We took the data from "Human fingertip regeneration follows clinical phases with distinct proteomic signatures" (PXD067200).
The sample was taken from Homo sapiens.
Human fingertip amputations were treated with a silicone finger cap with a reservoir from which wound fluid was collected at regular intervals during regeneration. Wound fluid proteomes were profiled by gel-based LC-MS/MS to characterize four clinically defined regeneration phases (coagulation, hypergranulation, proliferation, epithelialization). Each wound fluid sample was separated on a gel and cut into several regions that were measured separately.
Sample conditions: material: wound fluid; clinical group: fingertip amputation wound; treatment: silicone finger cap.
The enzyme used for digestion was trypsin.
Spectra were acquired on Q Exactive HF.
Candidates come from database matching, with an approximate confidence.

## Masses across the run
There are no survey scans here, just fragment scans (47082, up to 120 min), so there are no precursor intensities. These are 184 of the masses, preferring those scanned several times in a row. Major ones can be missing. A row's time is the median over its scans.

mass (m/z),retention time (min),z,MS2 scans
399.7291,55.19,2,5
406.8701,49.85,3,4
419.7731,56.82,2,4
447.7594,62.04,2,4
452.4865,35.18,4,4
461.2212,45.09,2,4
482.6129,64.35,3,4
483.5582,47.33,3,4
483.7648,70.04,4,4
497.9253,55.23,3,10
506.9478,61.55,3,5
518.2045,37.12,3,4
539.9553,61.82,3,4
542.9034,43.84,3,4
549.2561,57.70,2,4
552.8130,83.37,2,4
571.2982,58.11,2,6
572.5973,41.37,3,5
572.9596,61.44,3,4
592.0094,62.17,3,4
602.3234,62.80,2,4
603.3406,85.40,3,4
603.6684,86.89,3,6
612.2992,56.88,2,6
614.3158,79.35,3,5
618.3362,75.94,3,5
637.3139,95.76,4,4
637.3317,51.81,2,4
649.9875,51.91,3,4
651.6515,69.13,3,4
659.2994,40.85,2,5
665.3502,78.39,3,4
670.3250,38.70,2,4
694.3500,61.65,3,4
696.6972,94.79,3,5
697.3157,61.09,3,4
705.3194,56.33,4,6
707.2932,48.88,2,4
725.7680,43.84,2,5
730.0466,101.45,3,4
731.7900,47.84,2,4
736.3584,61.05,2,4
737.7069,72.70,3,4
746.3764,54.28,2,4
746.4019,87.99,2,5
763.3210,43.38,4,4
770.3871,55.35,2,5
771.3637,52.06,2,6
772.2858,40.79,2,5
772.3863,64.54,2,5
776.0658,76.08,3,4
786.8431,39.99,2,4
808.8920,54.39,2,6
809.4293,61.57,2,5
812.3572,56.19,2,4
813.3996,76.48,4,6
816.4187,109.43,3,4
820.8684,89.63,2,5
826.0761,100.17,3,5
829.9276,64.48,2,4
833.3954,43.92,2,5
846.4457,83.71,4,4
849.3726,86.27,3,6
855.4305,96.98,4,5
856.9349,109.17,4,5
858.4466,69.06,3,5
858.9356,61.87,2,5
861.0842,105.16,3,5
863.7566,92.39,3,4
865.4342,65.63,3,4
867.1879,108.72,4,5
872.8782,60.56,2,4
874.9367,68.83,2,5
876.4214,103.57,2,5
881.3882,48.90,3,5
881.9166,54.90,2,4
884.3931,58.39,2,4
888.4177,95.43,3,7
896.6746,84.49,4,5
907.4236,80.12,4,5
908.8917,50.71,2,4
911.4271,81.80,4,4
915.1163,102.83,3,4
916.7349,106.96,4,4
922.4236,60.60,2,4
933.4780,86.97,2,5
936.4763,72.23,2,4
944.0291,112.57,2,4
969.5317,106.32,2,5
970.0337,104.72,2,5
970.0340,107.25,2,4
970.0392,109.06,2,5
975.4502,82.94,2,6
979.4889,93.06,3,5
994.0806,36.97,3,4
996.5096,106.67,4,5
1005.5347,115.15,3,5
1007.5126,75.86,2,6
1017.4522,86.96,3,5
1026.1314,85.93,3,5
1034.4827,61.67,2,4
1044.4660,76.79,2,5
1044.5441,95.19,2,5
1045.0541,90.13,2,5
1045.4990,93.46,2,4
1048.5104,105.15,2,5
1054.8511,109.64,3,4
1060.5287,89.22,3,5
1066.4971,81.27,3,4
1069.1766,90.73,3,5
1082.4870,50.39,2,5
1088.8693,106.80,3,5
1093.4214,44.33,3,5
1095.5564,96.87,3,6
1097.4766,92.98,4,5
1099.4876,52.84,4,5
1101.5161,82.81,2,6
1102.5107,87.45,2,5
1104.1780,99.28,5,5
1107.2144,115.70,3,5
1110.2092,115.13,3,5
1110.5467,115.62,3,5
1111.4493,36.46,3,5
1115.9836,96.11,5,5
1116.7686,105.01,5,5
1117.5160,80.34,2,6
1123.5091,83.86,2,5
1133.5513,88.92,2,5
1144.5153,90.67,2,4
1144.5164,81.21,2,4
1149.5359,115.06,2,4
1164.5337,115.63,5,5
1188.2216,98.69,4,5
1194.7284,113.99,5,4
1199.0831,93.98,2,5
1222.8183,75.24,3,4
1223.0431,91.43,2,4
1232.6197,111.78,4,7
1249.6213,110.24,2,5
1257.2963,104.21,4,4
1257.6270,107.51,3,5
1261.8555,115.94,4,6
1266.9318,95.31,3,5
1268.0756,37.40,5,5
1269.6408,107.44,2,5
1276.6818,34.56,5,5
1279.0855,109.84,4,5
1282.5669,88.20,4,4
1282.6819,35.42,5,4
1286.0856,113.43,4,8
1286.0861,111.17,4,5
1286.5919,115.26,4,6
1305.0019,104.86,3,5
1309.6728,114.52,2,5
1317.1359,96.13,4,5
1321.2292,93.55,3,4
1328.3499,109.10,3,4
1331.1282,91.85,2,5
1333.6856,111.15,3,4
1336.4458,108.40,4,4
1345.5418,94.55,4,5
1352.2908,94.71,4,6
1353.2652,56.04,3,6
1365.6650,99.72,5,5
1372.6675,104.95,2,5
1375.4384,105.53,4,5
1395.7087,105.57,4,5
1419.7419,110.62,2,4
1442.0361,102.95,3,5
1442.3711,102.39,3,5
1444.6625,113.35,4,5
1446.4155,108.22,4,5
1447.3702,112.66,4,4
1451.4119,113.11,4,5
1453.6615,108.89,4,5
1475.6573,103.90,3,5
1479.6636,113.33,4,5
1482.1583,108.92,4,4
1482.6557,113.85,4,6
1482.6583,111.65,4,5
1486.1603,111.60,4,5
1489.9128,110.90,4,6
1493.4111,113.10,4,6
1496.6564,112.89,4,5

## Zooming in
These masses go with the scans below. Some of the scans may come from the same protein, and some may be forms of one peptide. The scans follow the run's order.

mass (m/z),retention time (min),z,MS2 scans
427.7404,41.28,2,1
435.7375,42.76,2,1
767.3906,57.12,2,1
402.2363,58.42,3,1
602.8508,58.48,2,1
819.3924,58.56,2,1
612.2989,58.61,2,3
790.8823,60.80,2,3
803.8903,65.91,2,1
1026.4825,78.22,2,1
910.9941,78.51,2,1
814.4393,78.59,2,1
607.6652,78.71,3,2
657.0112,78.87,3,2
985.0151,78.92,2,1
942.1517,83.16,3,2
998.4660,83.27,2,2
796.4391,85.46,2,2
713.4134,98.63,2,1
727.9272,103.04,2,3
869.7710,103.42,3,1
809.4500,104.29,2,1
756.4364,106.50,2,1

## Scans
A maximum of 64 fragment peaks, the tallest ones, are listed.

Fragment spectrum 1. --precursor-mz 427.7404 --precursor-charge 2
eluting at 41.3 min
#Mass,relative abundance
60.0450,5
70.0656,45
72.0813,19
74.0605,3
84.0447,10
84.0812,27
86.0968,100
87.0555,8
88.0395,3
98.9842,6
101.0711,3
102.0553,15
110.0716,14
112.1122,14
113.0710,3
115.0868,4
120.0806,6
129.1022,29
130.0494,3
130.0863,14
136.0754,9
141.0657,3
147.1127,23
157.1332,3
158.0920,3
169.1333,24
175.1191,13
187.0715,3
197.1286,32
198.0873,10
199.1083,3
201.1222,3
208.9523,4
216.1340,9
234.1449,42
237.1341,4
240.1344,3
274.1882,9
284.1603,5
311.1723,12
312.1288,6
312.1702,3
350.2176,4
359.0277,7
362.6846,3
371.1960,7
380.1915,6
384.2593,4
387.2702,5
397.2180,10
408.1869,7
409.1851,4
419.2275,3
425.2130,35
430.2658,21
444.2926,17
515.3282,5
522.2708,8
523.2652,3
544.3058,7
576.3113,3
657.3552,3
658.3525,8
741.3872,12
Labelled peaks: no ion series assigned
Candidate: not identified

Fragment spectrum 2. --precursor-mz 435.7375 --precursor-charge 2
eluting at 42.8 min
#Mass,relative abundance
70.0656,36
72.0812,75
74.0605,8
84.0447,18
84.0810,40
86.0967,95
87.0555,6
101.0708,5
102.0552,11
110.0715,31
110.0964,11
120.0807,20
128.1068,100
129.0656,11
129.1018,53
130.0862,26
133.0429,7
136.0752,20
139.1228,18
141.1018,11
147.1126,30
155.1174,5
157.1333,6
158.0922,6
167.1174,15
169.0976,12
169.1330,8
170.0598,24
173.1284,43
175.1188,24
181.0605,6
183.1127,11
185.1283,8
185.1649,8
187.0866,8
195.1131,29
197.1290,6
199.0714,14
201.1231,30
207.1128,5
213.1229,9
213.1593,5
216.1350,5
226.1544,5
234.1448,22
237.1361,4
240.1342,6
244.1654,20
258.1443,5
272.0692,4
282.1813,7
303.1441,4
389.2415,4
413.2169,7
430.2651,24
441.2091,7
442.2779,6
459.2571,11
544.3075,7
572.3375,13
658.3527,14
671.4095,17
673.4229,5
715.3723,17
Labelled peaks: 128.1068 is a(1); 86.0967 is immonium L/I; 72.0812 is immonium V; 129.1018 is y(1)-H2O; 84.0810 is immonium K-NH3; 70.0656 is immonium P; 147.1126 is y(1); 195.1131 is b(2)-H2O; 130.0862 is y(1)-NH3; 430.2651 is y(4); 234.1448 is y(2); 715.3723 is y(7); 658.3527 is y(6); 213.1229 is b(2); 185.1283 is a(2); 169.1330 is int(PV-CO); 441.2091 is b(4); 544.3075 is y(5); 413.2169 is a(4); 197.1290 is int(PV); 87.0555 is immonium N; 216.1350 is y(2)-H2O
Candidate: (ac)-LGNNPVSK, 85%
From: Apolipoprotein B-100 (APOB, P04114)

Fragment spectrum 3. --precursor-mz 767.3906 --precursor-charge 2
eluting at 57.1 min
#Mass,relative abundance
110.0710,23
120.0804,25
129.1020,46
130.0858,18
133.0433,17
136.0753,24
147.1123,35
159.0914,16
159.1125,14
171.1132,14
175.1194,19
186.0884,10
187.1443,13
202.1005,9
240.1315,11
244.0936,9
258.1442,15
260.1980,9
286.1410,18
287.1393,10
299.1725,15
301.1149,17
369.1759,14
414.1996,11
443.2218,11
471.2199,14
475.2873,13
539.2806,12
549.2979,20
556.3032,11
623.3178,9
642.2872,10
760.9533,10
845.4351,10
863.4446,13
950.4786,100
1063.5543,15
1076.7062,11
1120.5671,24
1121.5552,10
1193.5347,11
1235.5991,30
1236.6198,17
Labelled peaks: 950.4786 is y(9); 129.1020 is y(1)-H2O; 147.1123 is y(1); 1235.5991 is y(12); 1120.5671 is y(11); 286.1410 is int(DGI); 130.0858 is y(1)-NH3; 301.1149 is int(GQD); 1063.5543 is y(10); 258.1442 is int(GIS); 299.1725 is b(3); 471.2199 is b(5); 171.1132 is b(2); 475.2873 is y(4); 863.4446 is y(8); 414.1996 is b(4); 443.2218 is a(5); 845.4351 is y(8)-H2O; 186.0884 is int(GQ); 244.0936 is int(QD); 260.1980 is y(2)
Candidate: IGQDGISTS(fo)ATTNLK, 35%; or IGQDGIST(fo)SATTNLK, 25%; or IGQDGISTSAT(fo)TNLK, 25%
From: Apolipoprotein B-100 (APOB, P04114)

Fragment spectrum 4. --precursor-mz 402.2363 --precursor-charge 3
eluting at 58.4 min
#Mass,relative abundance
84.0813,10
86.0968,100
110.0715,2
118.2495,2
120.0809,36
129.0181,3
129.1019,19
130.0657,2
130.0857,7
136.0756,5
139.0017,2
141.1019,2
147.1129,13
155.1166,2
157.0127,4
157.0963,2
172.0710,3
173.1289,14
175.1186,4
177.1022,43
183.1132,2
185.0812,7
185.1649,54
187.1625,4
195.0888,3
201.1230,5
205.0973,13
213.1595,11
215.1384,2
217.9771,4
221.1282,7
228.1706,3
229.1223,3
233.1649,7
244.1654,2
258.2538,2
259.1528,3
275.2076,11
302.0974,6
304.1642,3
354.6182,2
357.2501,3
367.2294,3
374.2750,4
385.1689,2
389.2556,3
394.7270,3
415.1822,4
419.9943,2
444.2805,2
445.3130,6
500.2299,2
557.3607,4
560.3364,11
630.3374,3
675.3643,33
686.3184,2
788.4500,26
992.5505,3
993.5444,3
Labelled peaks: 86.0968 is immonium L/I; 185.1649 is a(2); 177.1022 is int(GF-CO); 120.0809 is immonium F; 675.3643 is y(6); 788.4500 is y(7); 129.1019 is y(1)-H2O; 205.0973 is int(GF); 147.1129 is y(1); 213.1595 is b(2); 275.2076 is y(2); 560.3364 is y(5); 84.0813 is immonium K-NH3; 130.0857 is y(1)-NH3; 445.3130 is y(4); 302.0974 is int(DDA); 415.1822 is int(IDDA); 374.2750 is y(3); 304.1642 is int(VGF); 228.1706 is int(VK); 357.2501 is y(3)-NH3; 394.7270 is y(7)++; 992.5505 is y(9); 157.0963 is int(VG)
Candidate: LVGFIDDAVKK, 99%
From: Apolipoprotein B-100 (APOB, P04114)

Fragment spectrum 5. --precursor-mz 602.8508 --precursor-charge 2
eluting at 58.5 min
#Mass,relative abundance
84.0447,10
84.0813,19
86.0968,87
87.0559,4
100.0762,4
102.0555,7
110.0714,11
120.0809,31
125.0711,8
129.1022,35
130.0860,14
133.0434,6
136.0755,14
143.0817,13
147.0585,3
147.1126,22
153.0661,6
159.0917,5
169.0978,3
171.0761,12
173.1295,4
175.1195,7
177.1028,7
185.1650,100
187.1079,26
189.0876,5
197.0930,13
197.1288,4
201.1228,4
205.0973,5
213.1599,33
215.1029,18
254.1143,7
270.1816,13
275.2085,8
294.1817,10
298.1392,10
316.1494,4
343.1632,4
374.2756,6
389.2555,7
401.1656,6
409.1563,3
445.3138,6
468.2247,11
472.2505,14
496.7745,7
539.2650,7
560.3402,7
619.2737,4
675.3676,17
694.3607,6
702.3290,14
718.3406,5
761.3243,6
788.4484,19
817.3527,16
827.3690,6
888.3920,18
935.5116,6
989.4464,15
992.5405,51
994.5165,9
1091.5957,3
The same neutral mass as scan 4, in a different charge state and at about the same time. Shared peaks include scan 4's y(1), y(2), y(3), y(4), y(5), y(6), y(7) and y(9).
Labelled peaks: 185.1650 is a(2); 86.0968 is immonium L/I; 992.5405 is y(9); 129.1022 is y(1)-H2O; 213.1599 is b(2); 120.0809 is immonium F; 147.1126 is y(1); 788.4484 is y(7); 84.0813 is immonium K-NH3; 675.3676 is y(6); 130.0860 is y(1)-NH3; 270.1816 is b(3); 275.2085 is y(2); 177.1028 is int(GF-CO); 560.3402 is y(5); 496.7745 is y(9)++; 935.5116 is y(8); 401.1656 is int(DDAV); 445.3138 is y(4); 374.2756 is y(3); 205.0973 is int(GF)
Candidate: LVGFIDDAVKK, 99%
From: Apolipoprotein B-100 (APOB, P04114)

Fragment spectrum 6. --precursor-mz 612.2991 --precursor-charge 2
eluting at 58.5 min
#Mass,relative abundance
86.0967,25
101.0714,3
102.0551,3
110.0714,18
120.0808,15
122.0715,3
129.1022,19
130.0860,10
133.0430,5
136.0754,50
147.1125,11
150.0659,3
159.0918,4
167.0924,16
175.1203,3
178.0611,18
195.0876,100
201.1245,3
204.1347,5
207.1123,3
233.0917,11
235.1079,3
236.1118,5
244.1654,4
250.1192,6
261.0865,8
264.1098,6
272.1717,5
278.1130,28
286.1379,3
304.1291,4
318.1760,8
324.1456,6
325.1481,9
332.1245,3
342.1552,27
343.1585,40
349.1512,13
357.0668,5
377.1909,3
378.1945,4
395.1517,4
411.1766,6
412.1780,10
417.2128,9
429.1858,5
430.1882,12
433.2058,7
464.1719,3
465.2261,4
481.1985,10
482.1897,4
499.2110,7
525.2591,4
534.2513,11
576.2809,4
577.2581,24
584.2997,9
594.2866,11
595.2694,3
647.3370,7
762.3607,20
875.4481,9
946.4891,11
Labelled peaks: 136.0754 is immonium Y; 278.1130 is b(2); 86.0967 is immonium L/I; 577.2581 is b(5); 762.3607 is y(7); 129.1022 is y(1)-H2O; 349.1512 is b(3); 946.4891 is y(9); 147.1125 is y(1); 534.2513 is y(5); 130.0860 is y(1)-NH3; 875.4481 is y(8); 261.0865 is b(2)-NH3; 318.1760 is y(3); 647.3370 is y(6); 433.2058 is y(4); 250.1192 is a(2); 204.1347 is y(2); 465.2261 is y(9)-NH3++; 332.1245 is b(3)-NH3
Candidate: YNALDLTN(deam)NGK, 75%; or YNALDLTNN(deam)GK, 20%
From: Apolipoprotein B-100 (APOB, P04114)

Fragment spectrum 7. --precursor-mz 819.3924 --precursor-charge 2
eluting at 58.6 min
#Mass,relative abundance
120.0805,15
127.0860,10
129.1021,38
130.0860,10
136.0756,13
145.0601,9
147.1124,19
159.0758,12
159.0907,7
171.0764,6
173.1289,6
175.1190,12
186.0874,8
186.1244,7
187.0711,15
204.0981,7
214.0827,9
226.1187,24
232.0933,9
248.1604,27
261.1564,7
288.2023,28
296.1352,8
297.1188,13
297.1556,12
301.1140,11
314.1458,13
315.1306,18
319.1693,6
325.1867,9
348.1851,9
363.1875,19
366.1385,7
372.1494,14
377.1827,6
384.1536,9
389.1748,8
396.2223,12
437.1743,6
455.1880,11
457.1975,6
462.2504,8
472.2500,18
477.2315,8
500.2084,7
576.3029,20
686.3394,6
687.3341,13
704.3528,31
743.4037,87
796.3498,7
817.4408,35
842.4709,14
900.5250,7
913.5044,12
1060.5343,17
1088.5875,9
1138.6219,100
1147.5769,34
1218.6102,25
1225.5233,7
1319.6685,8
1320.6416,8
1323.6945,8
Labelled peaks: no ion series assigned
Candidate: unassigned

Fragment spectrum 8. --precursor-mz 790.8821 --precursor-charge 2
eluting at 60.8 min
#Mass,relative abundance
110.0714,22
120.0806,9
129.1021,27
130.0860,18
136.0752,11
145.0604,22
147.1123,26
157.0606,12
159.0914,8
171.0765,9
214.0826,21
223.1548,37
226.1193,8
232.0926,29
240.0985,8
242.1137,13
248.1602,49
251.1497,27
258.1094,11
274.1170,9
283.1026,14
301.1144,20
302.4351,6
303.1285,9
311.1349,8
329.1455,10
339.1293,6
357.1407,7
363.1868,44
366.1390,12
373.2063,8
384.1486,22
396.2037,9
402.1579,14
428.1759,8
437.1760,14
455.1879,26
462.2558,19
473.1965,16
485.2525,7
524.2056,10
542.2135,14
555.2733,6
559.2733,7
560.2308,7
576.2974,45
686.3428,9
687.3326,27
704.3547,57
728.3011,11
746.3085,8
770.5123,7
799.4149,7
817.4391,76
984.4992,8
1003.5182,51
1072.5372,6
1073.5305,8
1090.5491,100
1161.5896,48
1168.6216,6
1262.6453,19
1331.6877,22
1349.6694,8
Labelled peaks: 1090.5491 is y(9); 817.4391 is y(7); 704.3547 is y(6); 1003.5182 is y(8); 248.1602 is y(2); 1161.5896 is y(10); 576.2974 is y(5); 363.1868 is y(3); 232.0926 is b(3); 687.3326 is y(6)-NH3; 129.1021 is y(1)-H2O; 147.1123 is y(1); 145.0604 is b(2); 214.0826 is b(3)-H2O; 301.1144 is b(4)-H2O; 462.2558 is y(4); 1262.6453 is y(11); 130.0860 is y(1)-NH3; 473.1965 is b(6)-H2O; 402.1579 is b(5)-H2O; 329.1455 is int(NVD); 686.3428 is y(6)-H2O; 274.1170 is int(SW); 746.3085 is b(8)-H2O; 1073.5305 is y(9)-NH3; 1349.6694 is y(12); 159.0914 is immonium W; 559.2733 is y(5)-NH3; 560.2308 is b(7)-H2O; 1072.5372 is y(9)-H2O
Candidate: SGSSTASWIQNVDTK, 99%
From: Apolipoprotein B-100 (APOB, P04114)
Another precursor seems to contribute: HIYAISSAALSASYK/2 at m/z 791.42, with 251.1497 is b(2); 485.2525 is b(4); 555.2733 is y(5); 984.4992 is y(10); 1168.6216 is y(12); 1331.6877 is y(13)

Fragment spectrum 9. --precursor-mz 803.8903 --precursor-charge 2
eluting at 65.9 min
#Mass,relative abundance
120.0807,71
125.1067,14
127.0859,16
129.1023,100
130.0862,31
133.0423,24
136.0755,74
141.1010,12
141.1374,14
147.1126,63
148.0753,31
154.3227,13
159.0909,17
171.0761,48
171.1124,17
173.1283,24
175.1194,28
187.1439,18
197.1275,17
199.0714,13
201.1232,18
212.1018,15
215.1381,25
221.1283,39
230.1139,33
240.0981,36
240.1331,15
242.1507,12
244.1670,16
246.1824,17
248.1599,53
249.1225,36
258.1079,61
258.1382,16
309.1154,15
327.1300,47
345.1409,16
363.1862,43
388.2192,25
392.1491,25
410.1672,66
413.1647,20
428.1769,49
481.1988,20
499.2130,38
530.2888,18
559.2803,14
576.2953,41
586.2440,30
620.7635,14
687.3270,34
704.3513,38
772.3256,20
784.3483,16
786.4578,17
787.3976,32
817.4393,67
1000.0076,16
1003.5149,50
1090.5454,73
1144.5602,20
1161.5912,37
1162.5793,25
Compared with scan 8, this peptide measures about 26.02 Da heavier. Shared peaks include scan 8's y(2), y(3), y(5), y(6), y(7), y(8), y(9) and y(10). Moved by the same mass: that scan's b(2) to 171.0761, b(3) to 258.1079.
Labelled peaks: 129.1023 is y(1)-H2O; 1090.5454 is y(9); 817.4393 is y(7); 147.1126 is y(1); 258.1079 is b(3); 248.1599 is y(2); 1003.5149 is y(8); 428.1769 is b(5)-H2O; 171.0761 is b(2); 327.1300 is b(4)-H2O; 363.1862 is y(3); 576.2953 is y(5); 704.3513 is y(6); 499.2130 is b(6)-H2O; 1161.5912 is y(10); 240.0981 is b(3)-H2O; 687.3270 is y(6)-NH3; 230.1139 is a(3); 130.0862 is y(1)-NH3; 586.2440 is b(7)-H2O; 1144.5602 is y(10)-NH3; 772.3256 is b(8)-H2O; 159.0909 is immonium W; 345.1409 is b(4); 242.1507 is int(IQ)
Candidate: (+26)-SGSSTASWIQNVDTK, 90%
From: Apolipoprotein B-100 (APOB, P04114)

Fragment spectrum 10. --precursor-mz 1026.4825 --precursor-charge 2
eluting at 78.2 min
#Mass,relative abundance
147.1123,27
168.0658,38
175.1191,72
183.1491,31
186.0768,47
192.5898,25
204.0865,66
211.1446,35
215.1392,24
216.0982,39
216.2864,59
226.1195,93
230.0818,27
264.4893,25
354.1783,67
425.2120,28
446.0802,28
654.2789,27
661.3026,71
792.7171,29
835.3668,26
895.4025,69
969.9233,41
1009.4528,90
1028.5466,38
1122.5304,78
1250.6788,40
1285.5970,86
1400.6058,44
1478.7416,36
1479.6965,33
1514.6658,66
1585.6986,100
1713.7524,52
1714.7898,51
Labelled peaks: 1585.6986 is y(12); 226.1195 is int(PQ); 1009.4528 is y(7); 1285.5970 is y(9); 1122.5304 is y(8); 175.1191 is y(1); 661.3026 is y(4); 895.4025 is y(6); 354.1783 is int(PQQ); 1514.6658 is y(11); 1713.7524 is y(13); 1400.6058 is y(10); 969.9233 is y(15)++; 211.1446 is b(2); 183.1491 is a(2); 425.2120 is int(PQQA); 654.2789 is int(PQQAND)
Candidate: LPQQANDYLNSFNWE(cam)R, 70%
From: Apolipoprotein B-100 (APOB, P04114), if the peptide is right

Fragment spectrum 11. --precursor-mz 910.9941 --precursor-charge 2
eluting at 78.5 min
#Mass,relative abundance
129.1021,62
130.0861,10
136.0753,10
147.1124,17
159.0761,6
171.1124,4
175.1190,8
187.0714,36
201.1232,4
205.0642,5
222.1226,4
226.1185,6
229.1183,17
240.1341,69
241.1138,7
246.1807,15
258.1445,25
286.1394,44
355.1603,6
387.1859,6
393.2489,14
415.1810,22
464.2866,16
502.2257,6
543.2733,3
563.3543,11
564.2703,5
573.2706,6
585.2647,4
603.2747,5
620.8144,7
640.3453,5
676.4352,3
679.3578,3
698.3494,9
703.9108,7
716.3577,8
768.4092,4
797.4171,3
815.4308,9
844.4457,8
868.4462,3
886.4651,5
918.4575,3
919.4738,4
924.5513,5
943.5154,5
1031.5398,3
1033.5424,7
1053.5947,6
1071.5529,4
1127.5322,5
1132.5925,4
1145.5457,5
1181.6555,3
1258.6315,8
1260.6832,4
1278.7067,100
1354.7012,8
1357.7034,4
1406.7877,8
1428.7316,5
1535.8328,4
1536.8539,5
Labelled peaks: 1278.7067 is y(11); 129.1021 is y(1)-H2O; 286.1394 is b(3); 187.0714 is b(2); 258.1445 is a(3); 415.1810 is b(4); 147.1124 is y(1); 229.1183 is int(VE); 464.2866 is y(4); 246.1807 is y(2); 393.2489 is y(3); 563.3543 is y(5); 130.0861 is y(1)-NH3; 1258.6315 is b(11); 1406.7877 is y(12); 716.3577 is int(PQEFTI); 703.9108 is y(12)++; 620.8144 is b(11)-H2O++; 1053.5947 is y(9); 226.1185 is int(PQ); 502.2257 is int(PQEF); 159.0761 is a(2); 387.1859 is a(4); 355.1603 is int(PQE); 573.2706 is b(10)++; 1145.5457 is b(10); 564.2703 is b(10)-H2O++; 1428.7316 is b(13); 603.2747 is int(PQEFT); 1127.5322 is b(10)-H2O; 924.5513 is y(8); 1260.6832 is y(11)-H2O; 1535.8328 is y(13); 201.1232 is int(VE-CO); 1357.7034 is b(12); 171.1124 is int(AV); 679.3578 is b(12)++; 676.4352 is y(6); 1181.6555 is y(10); 543.2733 is b(5)
Candidate: DAVEKPQEFTIVAFVK, 99%
From: Apolipoprotein B-100 (APOB, P04114)

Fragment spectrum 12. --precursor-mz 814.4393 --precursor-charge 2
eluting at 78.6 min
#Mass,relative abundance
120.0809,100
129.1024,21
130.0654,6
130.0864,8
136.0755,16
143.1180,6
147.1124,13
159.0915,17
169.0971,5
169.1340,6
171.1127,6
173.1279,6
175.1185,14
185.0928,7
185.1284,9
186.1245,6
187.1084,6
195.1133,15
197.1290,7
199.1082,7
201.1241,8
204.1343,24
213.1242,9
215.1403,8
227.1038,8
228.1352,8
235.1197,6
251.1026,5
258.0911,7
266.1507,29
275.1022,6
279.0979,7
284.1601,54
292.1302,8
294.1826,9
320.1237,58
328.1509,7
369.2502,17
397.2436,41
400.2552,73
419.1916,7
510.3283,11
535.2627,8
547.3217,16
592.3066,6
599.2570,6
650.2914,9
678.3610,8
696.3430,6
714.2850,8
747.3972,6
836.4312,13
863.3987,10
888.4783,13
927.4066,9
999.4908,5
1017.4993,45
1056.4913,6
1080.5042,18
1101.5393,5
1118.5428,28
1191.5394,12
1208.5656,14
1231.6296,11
Labelled peaks: 284.1601 is b(3); 1017.4993 is y(9); 397.2436 is b(4); 266.1507 is b(3)-H2O; 1118.5428 is y(10); 129.1024 is y(1)-H2O; 369.2502 is a(4); 159.0915 is immonium W; 195.1133 is b(2)-H2O; 147.1124 is y(1); 510.3283 is b(5); 1231.6296 is y(11); 213.1242 is b(2); 185.1284 is a(2); 130.0864 is y(1)-NH3; 592.3066 is y(5); 999.4908 is y(9)-H2O
Candidate: (+26)-VSALLTPAEQTGTWK, 90%
From: Apolipoprotein B-100 (APOB, P04114)

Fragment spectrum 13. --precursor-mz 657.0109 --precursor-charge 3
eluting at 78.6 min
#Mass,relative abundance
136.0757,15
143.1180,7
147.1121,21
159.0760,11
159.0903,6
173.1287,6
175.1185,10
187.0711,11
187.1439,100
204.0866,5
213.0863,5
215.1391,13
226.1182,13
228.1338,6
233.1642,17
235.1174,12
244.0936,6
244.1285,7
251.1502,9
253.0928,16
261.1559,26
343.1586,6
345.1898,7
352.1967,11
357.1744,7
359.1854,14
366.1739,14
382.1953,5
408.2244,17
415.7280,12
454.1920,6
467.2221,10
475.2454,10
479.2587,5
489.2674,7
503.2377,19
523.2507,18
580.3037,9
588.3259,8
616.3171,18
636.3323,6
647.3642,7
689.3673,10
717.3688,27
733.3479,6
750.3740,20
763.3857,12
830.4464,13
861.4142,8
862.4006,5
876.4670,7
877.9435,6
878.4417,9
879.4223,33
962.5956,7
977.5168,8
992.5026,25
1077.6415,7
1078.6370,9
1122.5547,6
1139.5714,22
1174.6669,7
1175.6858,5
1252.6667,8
Labelled peaks: 187.1439 is a(2); 879.4223 is y(7); 717.3688 is b(6); 261.1559 is y(2); 992.5026 is y(8); 1139.5714 is y(9); 147.1121 is y(1); 750.3740 is y(6); 503.2377 is int(HDLH); 523.2507 is y(4); 408.2244 is y(3); 253.0928 is int(HD); 366.1739 is int(IHD); 359.1854 is b(6)++; 215.1391 is b(2); 830.4464 is b(7); 415.7280 is b(7)++; 352.1967 is b(3); 689.3673 is a(6); 467.2221 is b(4); 251.1502 is int(IH); 580.3037 is b(5); 878.4417 is y(14)++ isotope; 861.4142 is y(7)-H2O; 977.5168 is b(8); 1252.6667 is y(10); 357.1744 is int(IEN); 489.2674 is b(8)++; 244.1285 is y(2)-NH3; 877.9435 is y(14)++; 636.3323 is y(5); 343.1586 is int(NID); 244.0936 is int(EN); 733.3479 is y(6)-NH3; 1122.5547 is y(9)-NH3; 228.1338 is int(NI); 479.2587 is int(IHDL); 862.4006 is y(7)-NH3
Candidate: TIHDLHLFIENIDFNK, 99%
From: Apolipoprotein B-100 (APOB, P04114)

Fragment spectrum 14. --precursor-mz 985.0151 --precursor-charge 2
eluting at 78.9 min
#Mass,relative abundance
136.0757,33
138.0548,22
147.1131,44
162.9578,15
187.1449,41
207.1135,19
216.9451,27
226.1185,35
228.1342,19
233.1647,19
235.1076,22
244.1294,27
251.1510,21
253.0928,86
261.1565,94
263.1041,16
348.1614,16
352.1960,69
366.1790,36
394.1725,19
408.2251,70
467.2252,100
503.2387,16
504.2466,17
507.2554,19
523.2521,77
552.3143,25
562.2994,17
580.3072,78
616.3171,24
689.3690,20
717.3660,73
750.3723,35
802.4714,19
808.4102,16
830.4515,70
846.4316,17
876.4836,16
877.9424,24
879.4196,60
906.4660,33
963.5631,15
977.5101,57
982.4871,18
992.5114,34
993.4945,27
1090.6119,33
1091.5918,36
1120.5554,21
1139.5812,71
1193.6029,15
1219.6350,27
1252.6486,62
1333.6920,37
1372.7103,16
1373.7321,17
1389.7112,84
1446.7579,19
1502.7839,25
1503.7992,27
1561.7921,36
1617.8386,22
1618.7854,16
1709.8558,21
Same neutral mass as scan 13, at another charge and at about the same time. The peaks in common include that scan's y(3), y(4), y(6), y(7), y(8), y(9), y(10) and y(14)++.
Labelled peaks: 467.2252 is b(4); 261.1565 is y(2); 253.0928 is int(HD); 1389.7112 is y(11); 580.3072 is b(5); 523.2521 is y(4); 717.3660 is b(6); 1139.5812 is y(9); 830.4515 is b(7); 408.2251 is y(3); 352.1960 is b(3); 1252.6486 is y(10); 879.4196 is y(7); 977.5101 is b(8); 147.1131 is y(1); 187.1449 is a(2); 1333.6920 is b(11); 366.1790 is int(IHD); 1561.7921 is b(13); 750.3723 is y(6); 992.5114 is y(8); 1090.6119 is b(9); 1219.6350 is b(10); 244.1294 is y(2)-NH3; 1503.7992 is y(12) isotope; 1502.7839 is y(12); 552.3143 is a(5); 877.9424 is y(14)++; 235.1076 is int(DF-CO); 1617.8386 is y(13); 251.1510 is int(IH); 689.3690 is a(6); 1446.7579 is b(12); 228.1342 is int(NI); 562.2994 is b(5)-H2O; 504.2466 is int(FIEN); 846.4316 is b(14)-NH3++; 503.2387 is int(HDLH); 263.1041 is int(DF); 1372.7103 is y(11)-NH3
Candidate: TIHDLHLFIENIDFNK, 99%
From: Apolipoprotein B-100 (APOB, P04114)

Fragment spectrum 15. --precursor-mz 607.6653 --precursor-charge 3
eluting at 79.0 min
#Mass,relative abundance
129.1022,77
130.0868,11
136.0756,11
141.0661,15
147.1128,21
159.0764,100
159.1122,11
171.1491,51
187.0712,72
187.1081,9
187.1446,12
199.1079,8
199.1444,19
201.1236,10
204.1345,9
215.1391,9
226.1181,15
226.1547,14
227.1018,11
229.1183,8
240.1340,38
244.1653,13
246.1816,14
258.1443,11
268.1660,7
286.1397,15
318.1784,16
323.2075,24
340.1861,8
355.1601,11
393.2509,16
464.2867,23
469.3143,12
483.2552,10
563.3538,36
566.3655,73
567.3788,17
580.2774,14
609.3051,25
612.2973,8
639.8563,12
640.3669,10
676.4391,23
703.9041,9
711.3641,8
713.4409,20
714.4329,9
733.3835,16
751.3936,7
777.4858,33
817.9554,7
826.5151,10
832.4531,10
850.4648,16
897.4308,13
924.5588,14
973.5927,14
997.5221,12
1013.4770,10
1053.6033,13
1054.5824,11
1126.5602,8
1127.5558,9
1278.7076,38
Same neutral mass as scan 11, at another charge and at about the same time. Shared peaks include that scan's y(3), y(4), y(5), y(6), y(8), y(9), y(11) and y(12)++.
Labelled peaks: 159.0764 is a(2); 129.1022 is y(1)-H2O; 187.0712 is b(2); 1278.7076 is y(11); 563.3538 is y(5); 777.4858 is y(7); 464.2867 is y(4); 676.4391 is y(6); 147.1128 is y(1); 318.1784 is int(VAF); 393.2509 is y(3); 286.1397 is b(3); 226.1181 is int(PQ); 246.1816 is y(2); 226.1547 is int(KP); 924.5588 is y(8); 1053.6033 is y(9); 897.4308 is b(8); 187.1446 is int(TI-CO); 639.8563 is y(11)++; 355.1601 is int(PQE); 130.0868 is y(1)-NH3; 258.1443 is a(3); 201.1236 is int(VE-CO); 483.2552 is int(EKPQ); 703.9041 is y(12)++; 215.1391 is int(TI); 229.1183 is int(VE); 817.9554 is y(14)++
Candidate: DAVEKPQEFTIVAFVK, 99%
From: Apolipoprotein B-100 (APOB, P04114)

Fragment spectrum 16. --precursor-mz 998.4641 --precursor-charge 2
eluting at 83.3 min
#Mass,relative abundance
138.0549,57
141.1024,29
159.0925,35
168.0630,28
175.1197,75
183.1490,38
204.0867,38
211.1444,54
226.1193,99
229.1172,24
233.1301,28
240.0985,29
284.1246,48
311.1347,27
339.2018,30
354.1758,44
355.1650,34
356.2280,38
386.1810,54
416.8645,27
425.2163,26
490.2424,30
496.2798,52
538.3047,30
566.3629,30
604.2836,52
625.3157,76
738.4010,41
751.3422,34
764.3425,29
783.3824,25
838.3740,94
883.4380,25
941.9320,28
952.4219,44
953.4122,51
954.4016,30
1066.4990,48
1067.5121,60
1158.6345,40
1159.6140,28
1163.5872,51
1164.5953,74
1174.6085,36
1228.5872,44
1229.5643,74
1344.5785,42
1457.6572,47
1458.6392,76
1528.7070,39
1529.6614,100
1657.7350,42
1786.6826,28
Labelled peaks: 1529.6614 is y(12); 838.3740 is y(6); 1458.6392 is y(11); 175.1197 is y(1); 1229.5643 is y(9); 211.1444 is b(2); 604.2836 is y(4); 953.4122 is y(7); 1066.4990 is y(8); 354.1758 is int(PQQ); 1657.7350 is y(13); 1344.5785 is y(10); 183.1490 is a(2); 159.0925 is immonium W; 751.3422 is y(5); 538.3047 is b(5); 490.2424 is y(3); 339.2018 is b(3); 941.9320 is y(15)++; 425.2163 is int(PQQA)
Candidate: LPQQANDYLN(deam)SFNWER, 98%
From: Apolipoprotein B-100 (APOB, P04114)

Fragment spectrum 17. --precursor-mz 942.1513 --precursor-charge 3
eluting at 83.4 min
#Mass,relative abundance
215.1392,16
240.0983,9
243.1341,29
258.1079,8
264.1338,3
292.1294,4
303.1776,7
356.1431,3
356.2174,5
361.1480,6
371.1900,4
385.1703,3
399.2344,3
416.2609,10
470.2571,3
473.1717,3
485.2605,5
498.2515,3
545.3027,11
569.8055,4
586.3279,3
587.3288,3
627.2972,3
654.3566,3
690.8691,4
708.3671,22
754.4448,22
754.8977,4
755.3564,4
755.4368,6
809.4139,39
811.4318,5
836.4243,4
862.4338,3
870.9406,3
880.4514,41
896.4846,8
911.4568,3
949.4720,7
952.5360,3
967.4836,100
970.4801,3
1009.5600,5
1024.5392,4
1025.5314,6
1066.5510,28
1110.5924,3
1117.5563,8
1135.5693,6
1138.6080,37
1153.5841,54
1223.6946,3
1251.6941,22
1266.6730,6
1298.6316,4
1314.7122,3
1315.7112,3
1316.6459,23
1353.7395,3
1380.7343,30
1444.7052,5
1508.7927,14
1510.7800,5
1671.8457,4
Labelled peaks: 967.4836 is y(8); 1153.5841 is y(10); 880.4514 is y(7); 809.4139 is y(6); 1138.6080 is b(10); 1380.7343 is b(12); 243.1341 is b(2); 1066.5510 is y(9); 1316.6459 is y(11); 754.4448 is b(6); 1251.6941 is b(11); 708.3671 is y(5); 215.1392 is a(2); 1508.7927 is b(13); 545.3027 is y(4); 416.2609 is y(3); 240.0983 is int(EQ-H2O); 258.1079 is int(EQ); 949.4720 is y(8)-H2O; 303.1776 is y(2); 1135.5693 is y(10)-H2O; 485.2605 is b(4); 356.2174 is b(3); 1444.7052 is y(12); 1009.5600 is b(9); 1671.8457 is b(14); 371.1900 is int(IEQ); 690.8691 is b(12)++; 292.1294 is int(QY); 754.8977 is b(13)++; 569.8055 is b(10)++; 836.4243 is b(14)++; 1298.6316 is y(11)-H2O; 385.1703 is int(PTGE); 399.2344 is y(3)-NH3; 952.5360 is b(8); 627.2972 is int(PTGEIE); 264.1338 is int(QY-CO); 1223.6946 is a(11); 862.4338 is y(7)-H2O; 498.2515 is int(PTGEI); 870.9406 is b(15)-H2O++
Candidate: LELELRPTGEIEQYSVSATYELQR, 99%
From: Apolipoprotein B-100 (APOB, P04114)

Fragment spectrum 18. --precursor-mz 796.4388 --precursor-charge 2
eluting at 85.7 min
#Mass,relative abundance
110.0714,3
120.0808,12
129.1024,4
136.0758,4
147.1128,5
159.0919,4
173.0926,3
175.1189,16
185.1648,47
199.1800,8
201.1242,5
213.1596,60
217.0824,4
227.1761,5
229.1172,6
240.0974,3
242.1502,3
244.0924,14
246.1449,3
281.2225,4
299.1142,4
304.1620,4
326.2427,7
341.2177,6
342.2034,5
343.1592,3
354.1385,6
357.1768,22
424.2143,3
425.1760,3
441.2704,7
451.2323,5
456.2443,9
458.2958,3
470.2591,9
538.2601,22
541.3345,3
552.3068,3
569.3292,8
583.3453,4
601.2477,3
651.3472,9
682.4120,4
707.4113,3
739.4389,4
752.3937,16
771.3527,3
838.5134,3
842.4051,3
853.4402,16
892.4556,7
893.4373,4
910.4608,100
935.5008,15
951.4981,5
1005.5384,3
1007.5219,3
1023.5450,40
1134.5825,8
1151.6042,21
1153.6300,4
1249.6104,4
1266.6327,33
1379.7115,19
Labelled peaks: 910.4608 is y(8); 213.1596 is b(2); 185.1648 is a(2); 1023.5450 is y(9); 1266.6327 is y(11); 538.2601 is y(4); 357.1768 is int(LDQ); 1151.6042 is y(10); 1379.7115 is y(12); 752.3937 is y(6); 853.4402 is y(7); 175.1189 is y(1); 244.0924 is int(DQ); 120.0808 is immonium F; 651.3472 is y(5); 470.2591 is int(LLDQ); 569.3292 is b(5); 1134.5825 is y(10)-NH3; 199.1800 is int(LL-CO); 326.2427 is b(3); 892.4556 is y(8)-H2O; 441.2704 is b(4); 229.1172 is int(LD); 227.1761 is int(LL); 451.2323 is y(3); 342.2034 is int(LLD); 201.1242 is int(IS); 739.4389 is b(7); 893.4373 is y(8)-NH3; 1249.6104 is y(11)-NH3; 682.4120 is b(6); 304.1620 is y(2); 552.3068 is b(5)-NH3; 541.3345 is a(5); 1005.5384 is y(9)-H2O; 242.1502 is int(QL)
Candidate: VLLDQLGTTISFER, 99%
From: Apolipoprotein B-100 (APOB, P04114)

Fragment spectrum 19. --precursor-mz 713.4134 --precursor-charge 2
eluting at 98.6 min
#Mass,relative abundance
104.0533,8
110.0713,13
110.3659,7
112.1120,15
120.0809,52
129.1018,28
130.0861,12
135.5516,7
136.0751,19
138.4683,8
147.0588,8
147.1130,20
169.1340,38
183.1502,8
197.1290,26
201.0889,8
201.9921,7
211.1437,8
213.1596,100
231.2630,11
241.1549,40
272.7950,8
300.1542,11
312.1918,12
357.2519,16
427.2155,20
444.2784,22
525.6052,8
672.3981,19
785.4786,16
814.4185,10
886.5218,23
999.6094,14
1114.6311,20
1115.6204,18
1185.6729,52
Labelled peaks: 213.1596 is a(2); 1185.6729 is y(11); 241.1549 is b(2); 129.1018 is y(1)-H2O; 886.5218 is y(8); 444.2784 is y(4); 1114.6311 is y(10); 427.2155 is b(4); 147.1130 is y(1); 672.3981 is y(6); 785.4786 is y(7); 357.2519 is y(3); 999.6094 is y(9); 130.0861 is y(1)-NH3; 312.1918 is b(3); 300.1542 is int(LAD); 183.1502 is int(PI-CO); 211.1437 is int(PI)
Candidate: (+26)-TLADLTLLDSPIK, 55%
From: Apolipoprotein B-100 (APOB, P04114), if the peptide is right

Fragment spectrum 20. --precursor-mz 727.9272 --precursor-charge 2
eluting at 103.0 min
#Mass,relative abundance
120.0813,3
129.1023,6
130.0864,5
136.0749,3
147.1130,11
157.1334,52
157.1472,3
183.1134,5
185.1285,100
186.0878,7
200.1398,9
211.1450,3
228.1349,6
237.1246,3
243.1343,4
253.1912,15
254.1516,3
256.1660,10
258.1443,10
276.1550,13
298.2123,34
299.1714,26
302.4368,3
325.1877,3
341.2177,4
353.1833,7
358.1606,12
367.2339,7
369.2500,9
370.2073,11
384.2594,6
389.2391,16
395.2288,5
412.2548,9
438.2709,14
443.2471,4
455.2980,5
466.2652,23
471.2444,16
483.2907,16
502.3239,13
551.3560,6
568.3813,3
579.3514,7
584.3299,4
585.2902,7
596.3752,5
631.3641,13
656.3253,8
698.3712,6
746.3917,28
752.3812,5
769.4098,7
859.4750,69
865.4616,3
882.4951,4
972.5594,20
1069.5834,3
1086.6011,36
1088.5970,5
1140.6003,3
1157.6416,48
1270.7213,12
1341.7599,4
Labelled peaks: 185.1285 is b(2); 859.4750 is y(7); 157.1334 is a(2); 1157.6416 is y(10); 1086.6011 is y(9); 298.2123 is b(3); 746.3917 is y(6); 299.1714 is int(IAN); 466.2652 is b(5)-NH3; 972.5594 is y(8); 389.2391 is y(3); 483.2907 is b(5); 471.2444 is int(IIDE); 502.3239 is y(4); 276.1550 is y(2); 631.3641 is y(5); 1270.7213 is y(11); 358.1606 is int(IDE); 370.2073 is int(AIAN); 147.1130 is y(1); 258.1443 is y(2)-H2O; 256.1660 is int(AIA); 412.2548 is int(IANI); 369.2500 is b(4); 200.1398 is int(NI-CO); 579.3514 is b(6)-NH3; 186.0878 is int(AN); 228.1349 is int(NI); 129.1023 is y(1)-H2O; 596.3752 is b(6); 455.2980 is a(5); 130.0864 is y(1)-NH3; 1341.7599 is y(12); 341.2177 is int(NII); 243.1343 is int(EI); 1069.5834 is y(9)-NH3; 568.3813 is a(6)
Candidate: IAIANIIDEIIEK, 99%
From: Apolipoprotein B-100 (APOB, P04114)

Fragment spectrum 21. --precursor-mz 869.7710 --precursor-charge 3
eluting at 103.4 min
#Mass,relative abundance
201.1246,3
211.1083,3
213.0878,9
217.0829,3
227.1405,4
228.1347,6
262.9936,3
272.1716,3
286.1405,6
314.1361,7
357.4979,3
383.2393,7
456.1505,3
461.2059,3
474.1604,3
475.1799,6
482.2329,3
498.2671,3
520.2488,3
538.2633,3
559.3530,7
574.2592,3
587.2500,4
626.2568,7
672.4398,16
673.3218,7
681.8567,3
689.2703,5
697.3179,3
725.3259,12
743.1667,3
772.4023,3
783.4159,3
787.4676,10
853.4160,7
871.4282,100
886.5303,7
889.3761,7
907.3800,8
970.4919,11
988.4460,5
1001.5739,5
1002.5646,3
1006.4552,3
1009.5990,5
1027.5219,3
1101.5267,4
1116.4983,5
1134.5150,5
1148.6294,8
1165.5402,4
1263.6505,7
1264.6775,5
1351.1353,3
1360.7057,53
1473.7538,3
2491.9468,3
Labelled peaks: 1360.7057 is y(12); 672.4398 is y(6); 787.4676 is y(7); 1148.6294 is y(10); 907.3800 is b(8); 886.5303 is y(8); 889.3761 is b(8)-H2O; 1263.6505 is y(11); 559.3530 is y(5); 286.1405 is int(DLG); 475.1799 is int(PDFD); 1001.5739 is y(9); 1134.5150 is b(10); 1116.4983 is b(10)-H2O; 988.4460 is b(9)-H2O; 587.2500 is b(5)-NH3; 1006.4552 is b(9); 474.1604 is b(4)-NH3
Candidate: (carb)-QSMTLSSEVQIPDFDVDLGTILR, 80%
From: Apolipoprotein B-100 (APOB, P04114), if the peptide is right

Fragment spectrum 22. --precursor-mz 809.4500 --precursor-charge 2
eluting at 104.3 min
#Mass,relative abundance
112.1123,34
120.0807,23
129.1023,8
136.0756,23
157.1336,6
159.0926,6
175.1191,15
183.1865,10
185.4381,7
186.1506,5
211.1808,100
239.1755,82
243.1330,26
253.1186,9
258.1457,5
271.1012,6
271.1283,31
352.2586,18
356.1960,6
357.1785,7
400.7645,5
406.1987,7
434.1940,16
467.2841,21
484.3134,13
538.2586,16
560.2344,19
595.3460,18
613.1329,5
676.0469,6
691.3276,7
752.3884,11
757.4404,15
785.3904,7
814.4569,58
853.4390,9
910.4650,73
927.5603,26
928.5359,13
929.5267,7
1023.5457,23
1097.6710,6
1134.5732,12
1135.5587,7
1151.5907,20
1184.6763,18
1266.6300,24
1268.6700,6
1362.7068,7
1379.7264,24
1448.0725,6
Against scan 18, this peptide measures about 26.02 Da heavier. Recurring here: scan 18's y(4), y(6), y(7), y(8), y(9), y(10), y(11) and y(12). Shifted by that mass: scan 18's b(2) to 239.1755, b(3) to 352.2586, b(4) to 467.2841, b(5) to 595.3460.
Labelled peaks: 211.1808 is a(2); 239.1755 is b(2); 910.4650 is y(8); 1379.7264 is y(12); 1266.6300 is y(11); 1023.5457 is y(9); 120.0807 is immonium F; 467.2841 is b(4); 1151.5907 is y(10); 352.2586 is b(3); 595.3460 is b(5); 538.2586 is y(4); 175.1191 is y(1); 1134.5732 is y(10)-NH3; 752.3884 is y(6); 853.4390 is y(7); 1362.7068 is y(12)-NH3; 357.1785 is int(LDQ)
Candidate: (+26)-VLLDQLGTTISFER, 85%
From: Apolipoprotein B-100 (APOB, P04114)

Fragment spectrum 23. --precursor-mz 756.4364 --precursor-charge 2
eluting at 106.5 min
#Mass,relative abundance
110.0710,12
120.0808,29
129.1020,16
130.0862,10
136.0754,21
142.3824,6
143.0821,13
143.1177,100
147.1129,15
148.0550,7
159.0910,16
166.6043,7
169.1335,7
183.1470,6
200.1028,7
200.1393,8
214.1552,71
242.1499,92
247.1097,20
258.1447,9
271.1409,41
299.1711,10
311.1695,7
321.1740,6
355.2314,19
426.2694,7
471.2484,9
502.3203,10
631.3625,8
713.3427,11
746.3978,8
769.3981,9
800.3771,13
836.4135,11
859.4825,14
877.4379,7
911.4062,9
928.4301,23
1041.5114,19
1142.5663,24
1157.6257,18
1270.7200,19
Against scan 20, the neutral mass is about 57.02 Da heavier. Shared peaks include that scan's y(1), y(4), y(5), y(6), y(7), y(10) and y(11). Shifted by that mass: that scan's b(2) to 242.1499, b(3) to 355.2314, b(4) to 426.2694.
Labelled peaks: 143.1177 is a(1); 242.1499 is b(2); 214.1552 is a(2); 355.2314 is b(3); 1270.7200 is y(11); 1157.6257 is y(10); 129.1020 is y(1)-H2O; 147.1129 is y(1); 859.4825 is y(7); 299.1711 is int(IAN); 502.3203 is y(4); 130.0862 is y(1)-NH3; 258.1447 is y(2)-H2O; 746.3978 is y(6); 631.3625 is y(5); 426.2694 is b(4)
Candidate: (cam)-IAIANIIDEIIEK, 70%
From: Apolipoprotein B-100 (APOB, P04114), if the peptide is right

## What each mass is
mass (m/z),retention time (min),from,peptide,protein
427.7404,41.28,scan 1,unknown,-
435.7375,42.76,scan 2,(ac)-LGNNPVSK,APOB
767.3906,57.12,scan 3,IGQDGISTS(fo)ATTNLK (site uncertain),APOB
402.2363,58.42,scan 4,LVGFIDDAVKK,APOB
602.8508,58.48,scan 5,LVGFIDDAVKK,APOB
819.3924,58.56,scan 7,unknown,-
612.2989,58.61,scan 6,YNALDLTN(deam)NGK (site uncertain),APOB
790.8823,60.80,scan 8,SGSSTASWIQNVDTK,APOB
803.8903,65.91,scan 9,(+26)-SGSSTASWIQNVDTK,APOB
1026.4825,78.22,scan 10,LPQQANDYLNSFNWE(cam)R (uncertain),"APOB, if the peptide is right"
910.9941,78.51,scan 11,DAVEKPQEFTIVAFVK,APOB
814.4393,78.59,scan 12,(+26)-VSALLTPAEQTGTWK,APOB
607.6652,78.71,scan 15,DAVEKPQEFTIVAFVK,APOB
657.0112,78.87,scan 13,TIHDLHLFIENIDFNK,APOB
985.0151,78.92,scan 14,TIHDLHLFIENIDFNK,APOB
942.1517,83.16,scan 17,LELELRPTGEIEQYSVSATYELQR,APOB
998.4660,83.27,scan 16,LPQQANDYLN(deam)SFNWER,APOB
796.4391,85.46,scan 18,VLLDQLGTTISFER,APOB
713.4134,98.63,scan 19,(+26)-TLADLTLLDSPIK (uncertain),"APOB, if the peptide is right"
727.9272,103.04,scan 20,IAIANIIDEIIEK,APOB
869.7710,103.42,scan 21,(carb)-QSMTLSSEVQIPDFDVDLGTILR (uncertain),"APOB, if the peptide is right"
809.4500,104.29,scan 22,(+26)-VLLDQLGTTISFER,APOB
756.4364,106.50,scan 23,(cam)-IAIANIIDEIIEK (uncertain),"APOB, if the peptide is right"

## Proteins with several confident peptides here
- Scans 2, 3, 4, 5, 6, 8, 9, 11, 12, 13, 14, 15, 16, 17, 18, 20 and 22: 12 peptides of Apolipoprotein B-100 (APOB, P04114). These scans cover residues 1001-1024, 1443-1450, 1647-1661, 1803-1813, 1968-1982, 2044-2059, 2118-2133, 2196-2208, 2225-2255, 2296-2309 and 2393-2403 of its 4563 residues. Scans 10, 19, 21 and 23 may belong here too.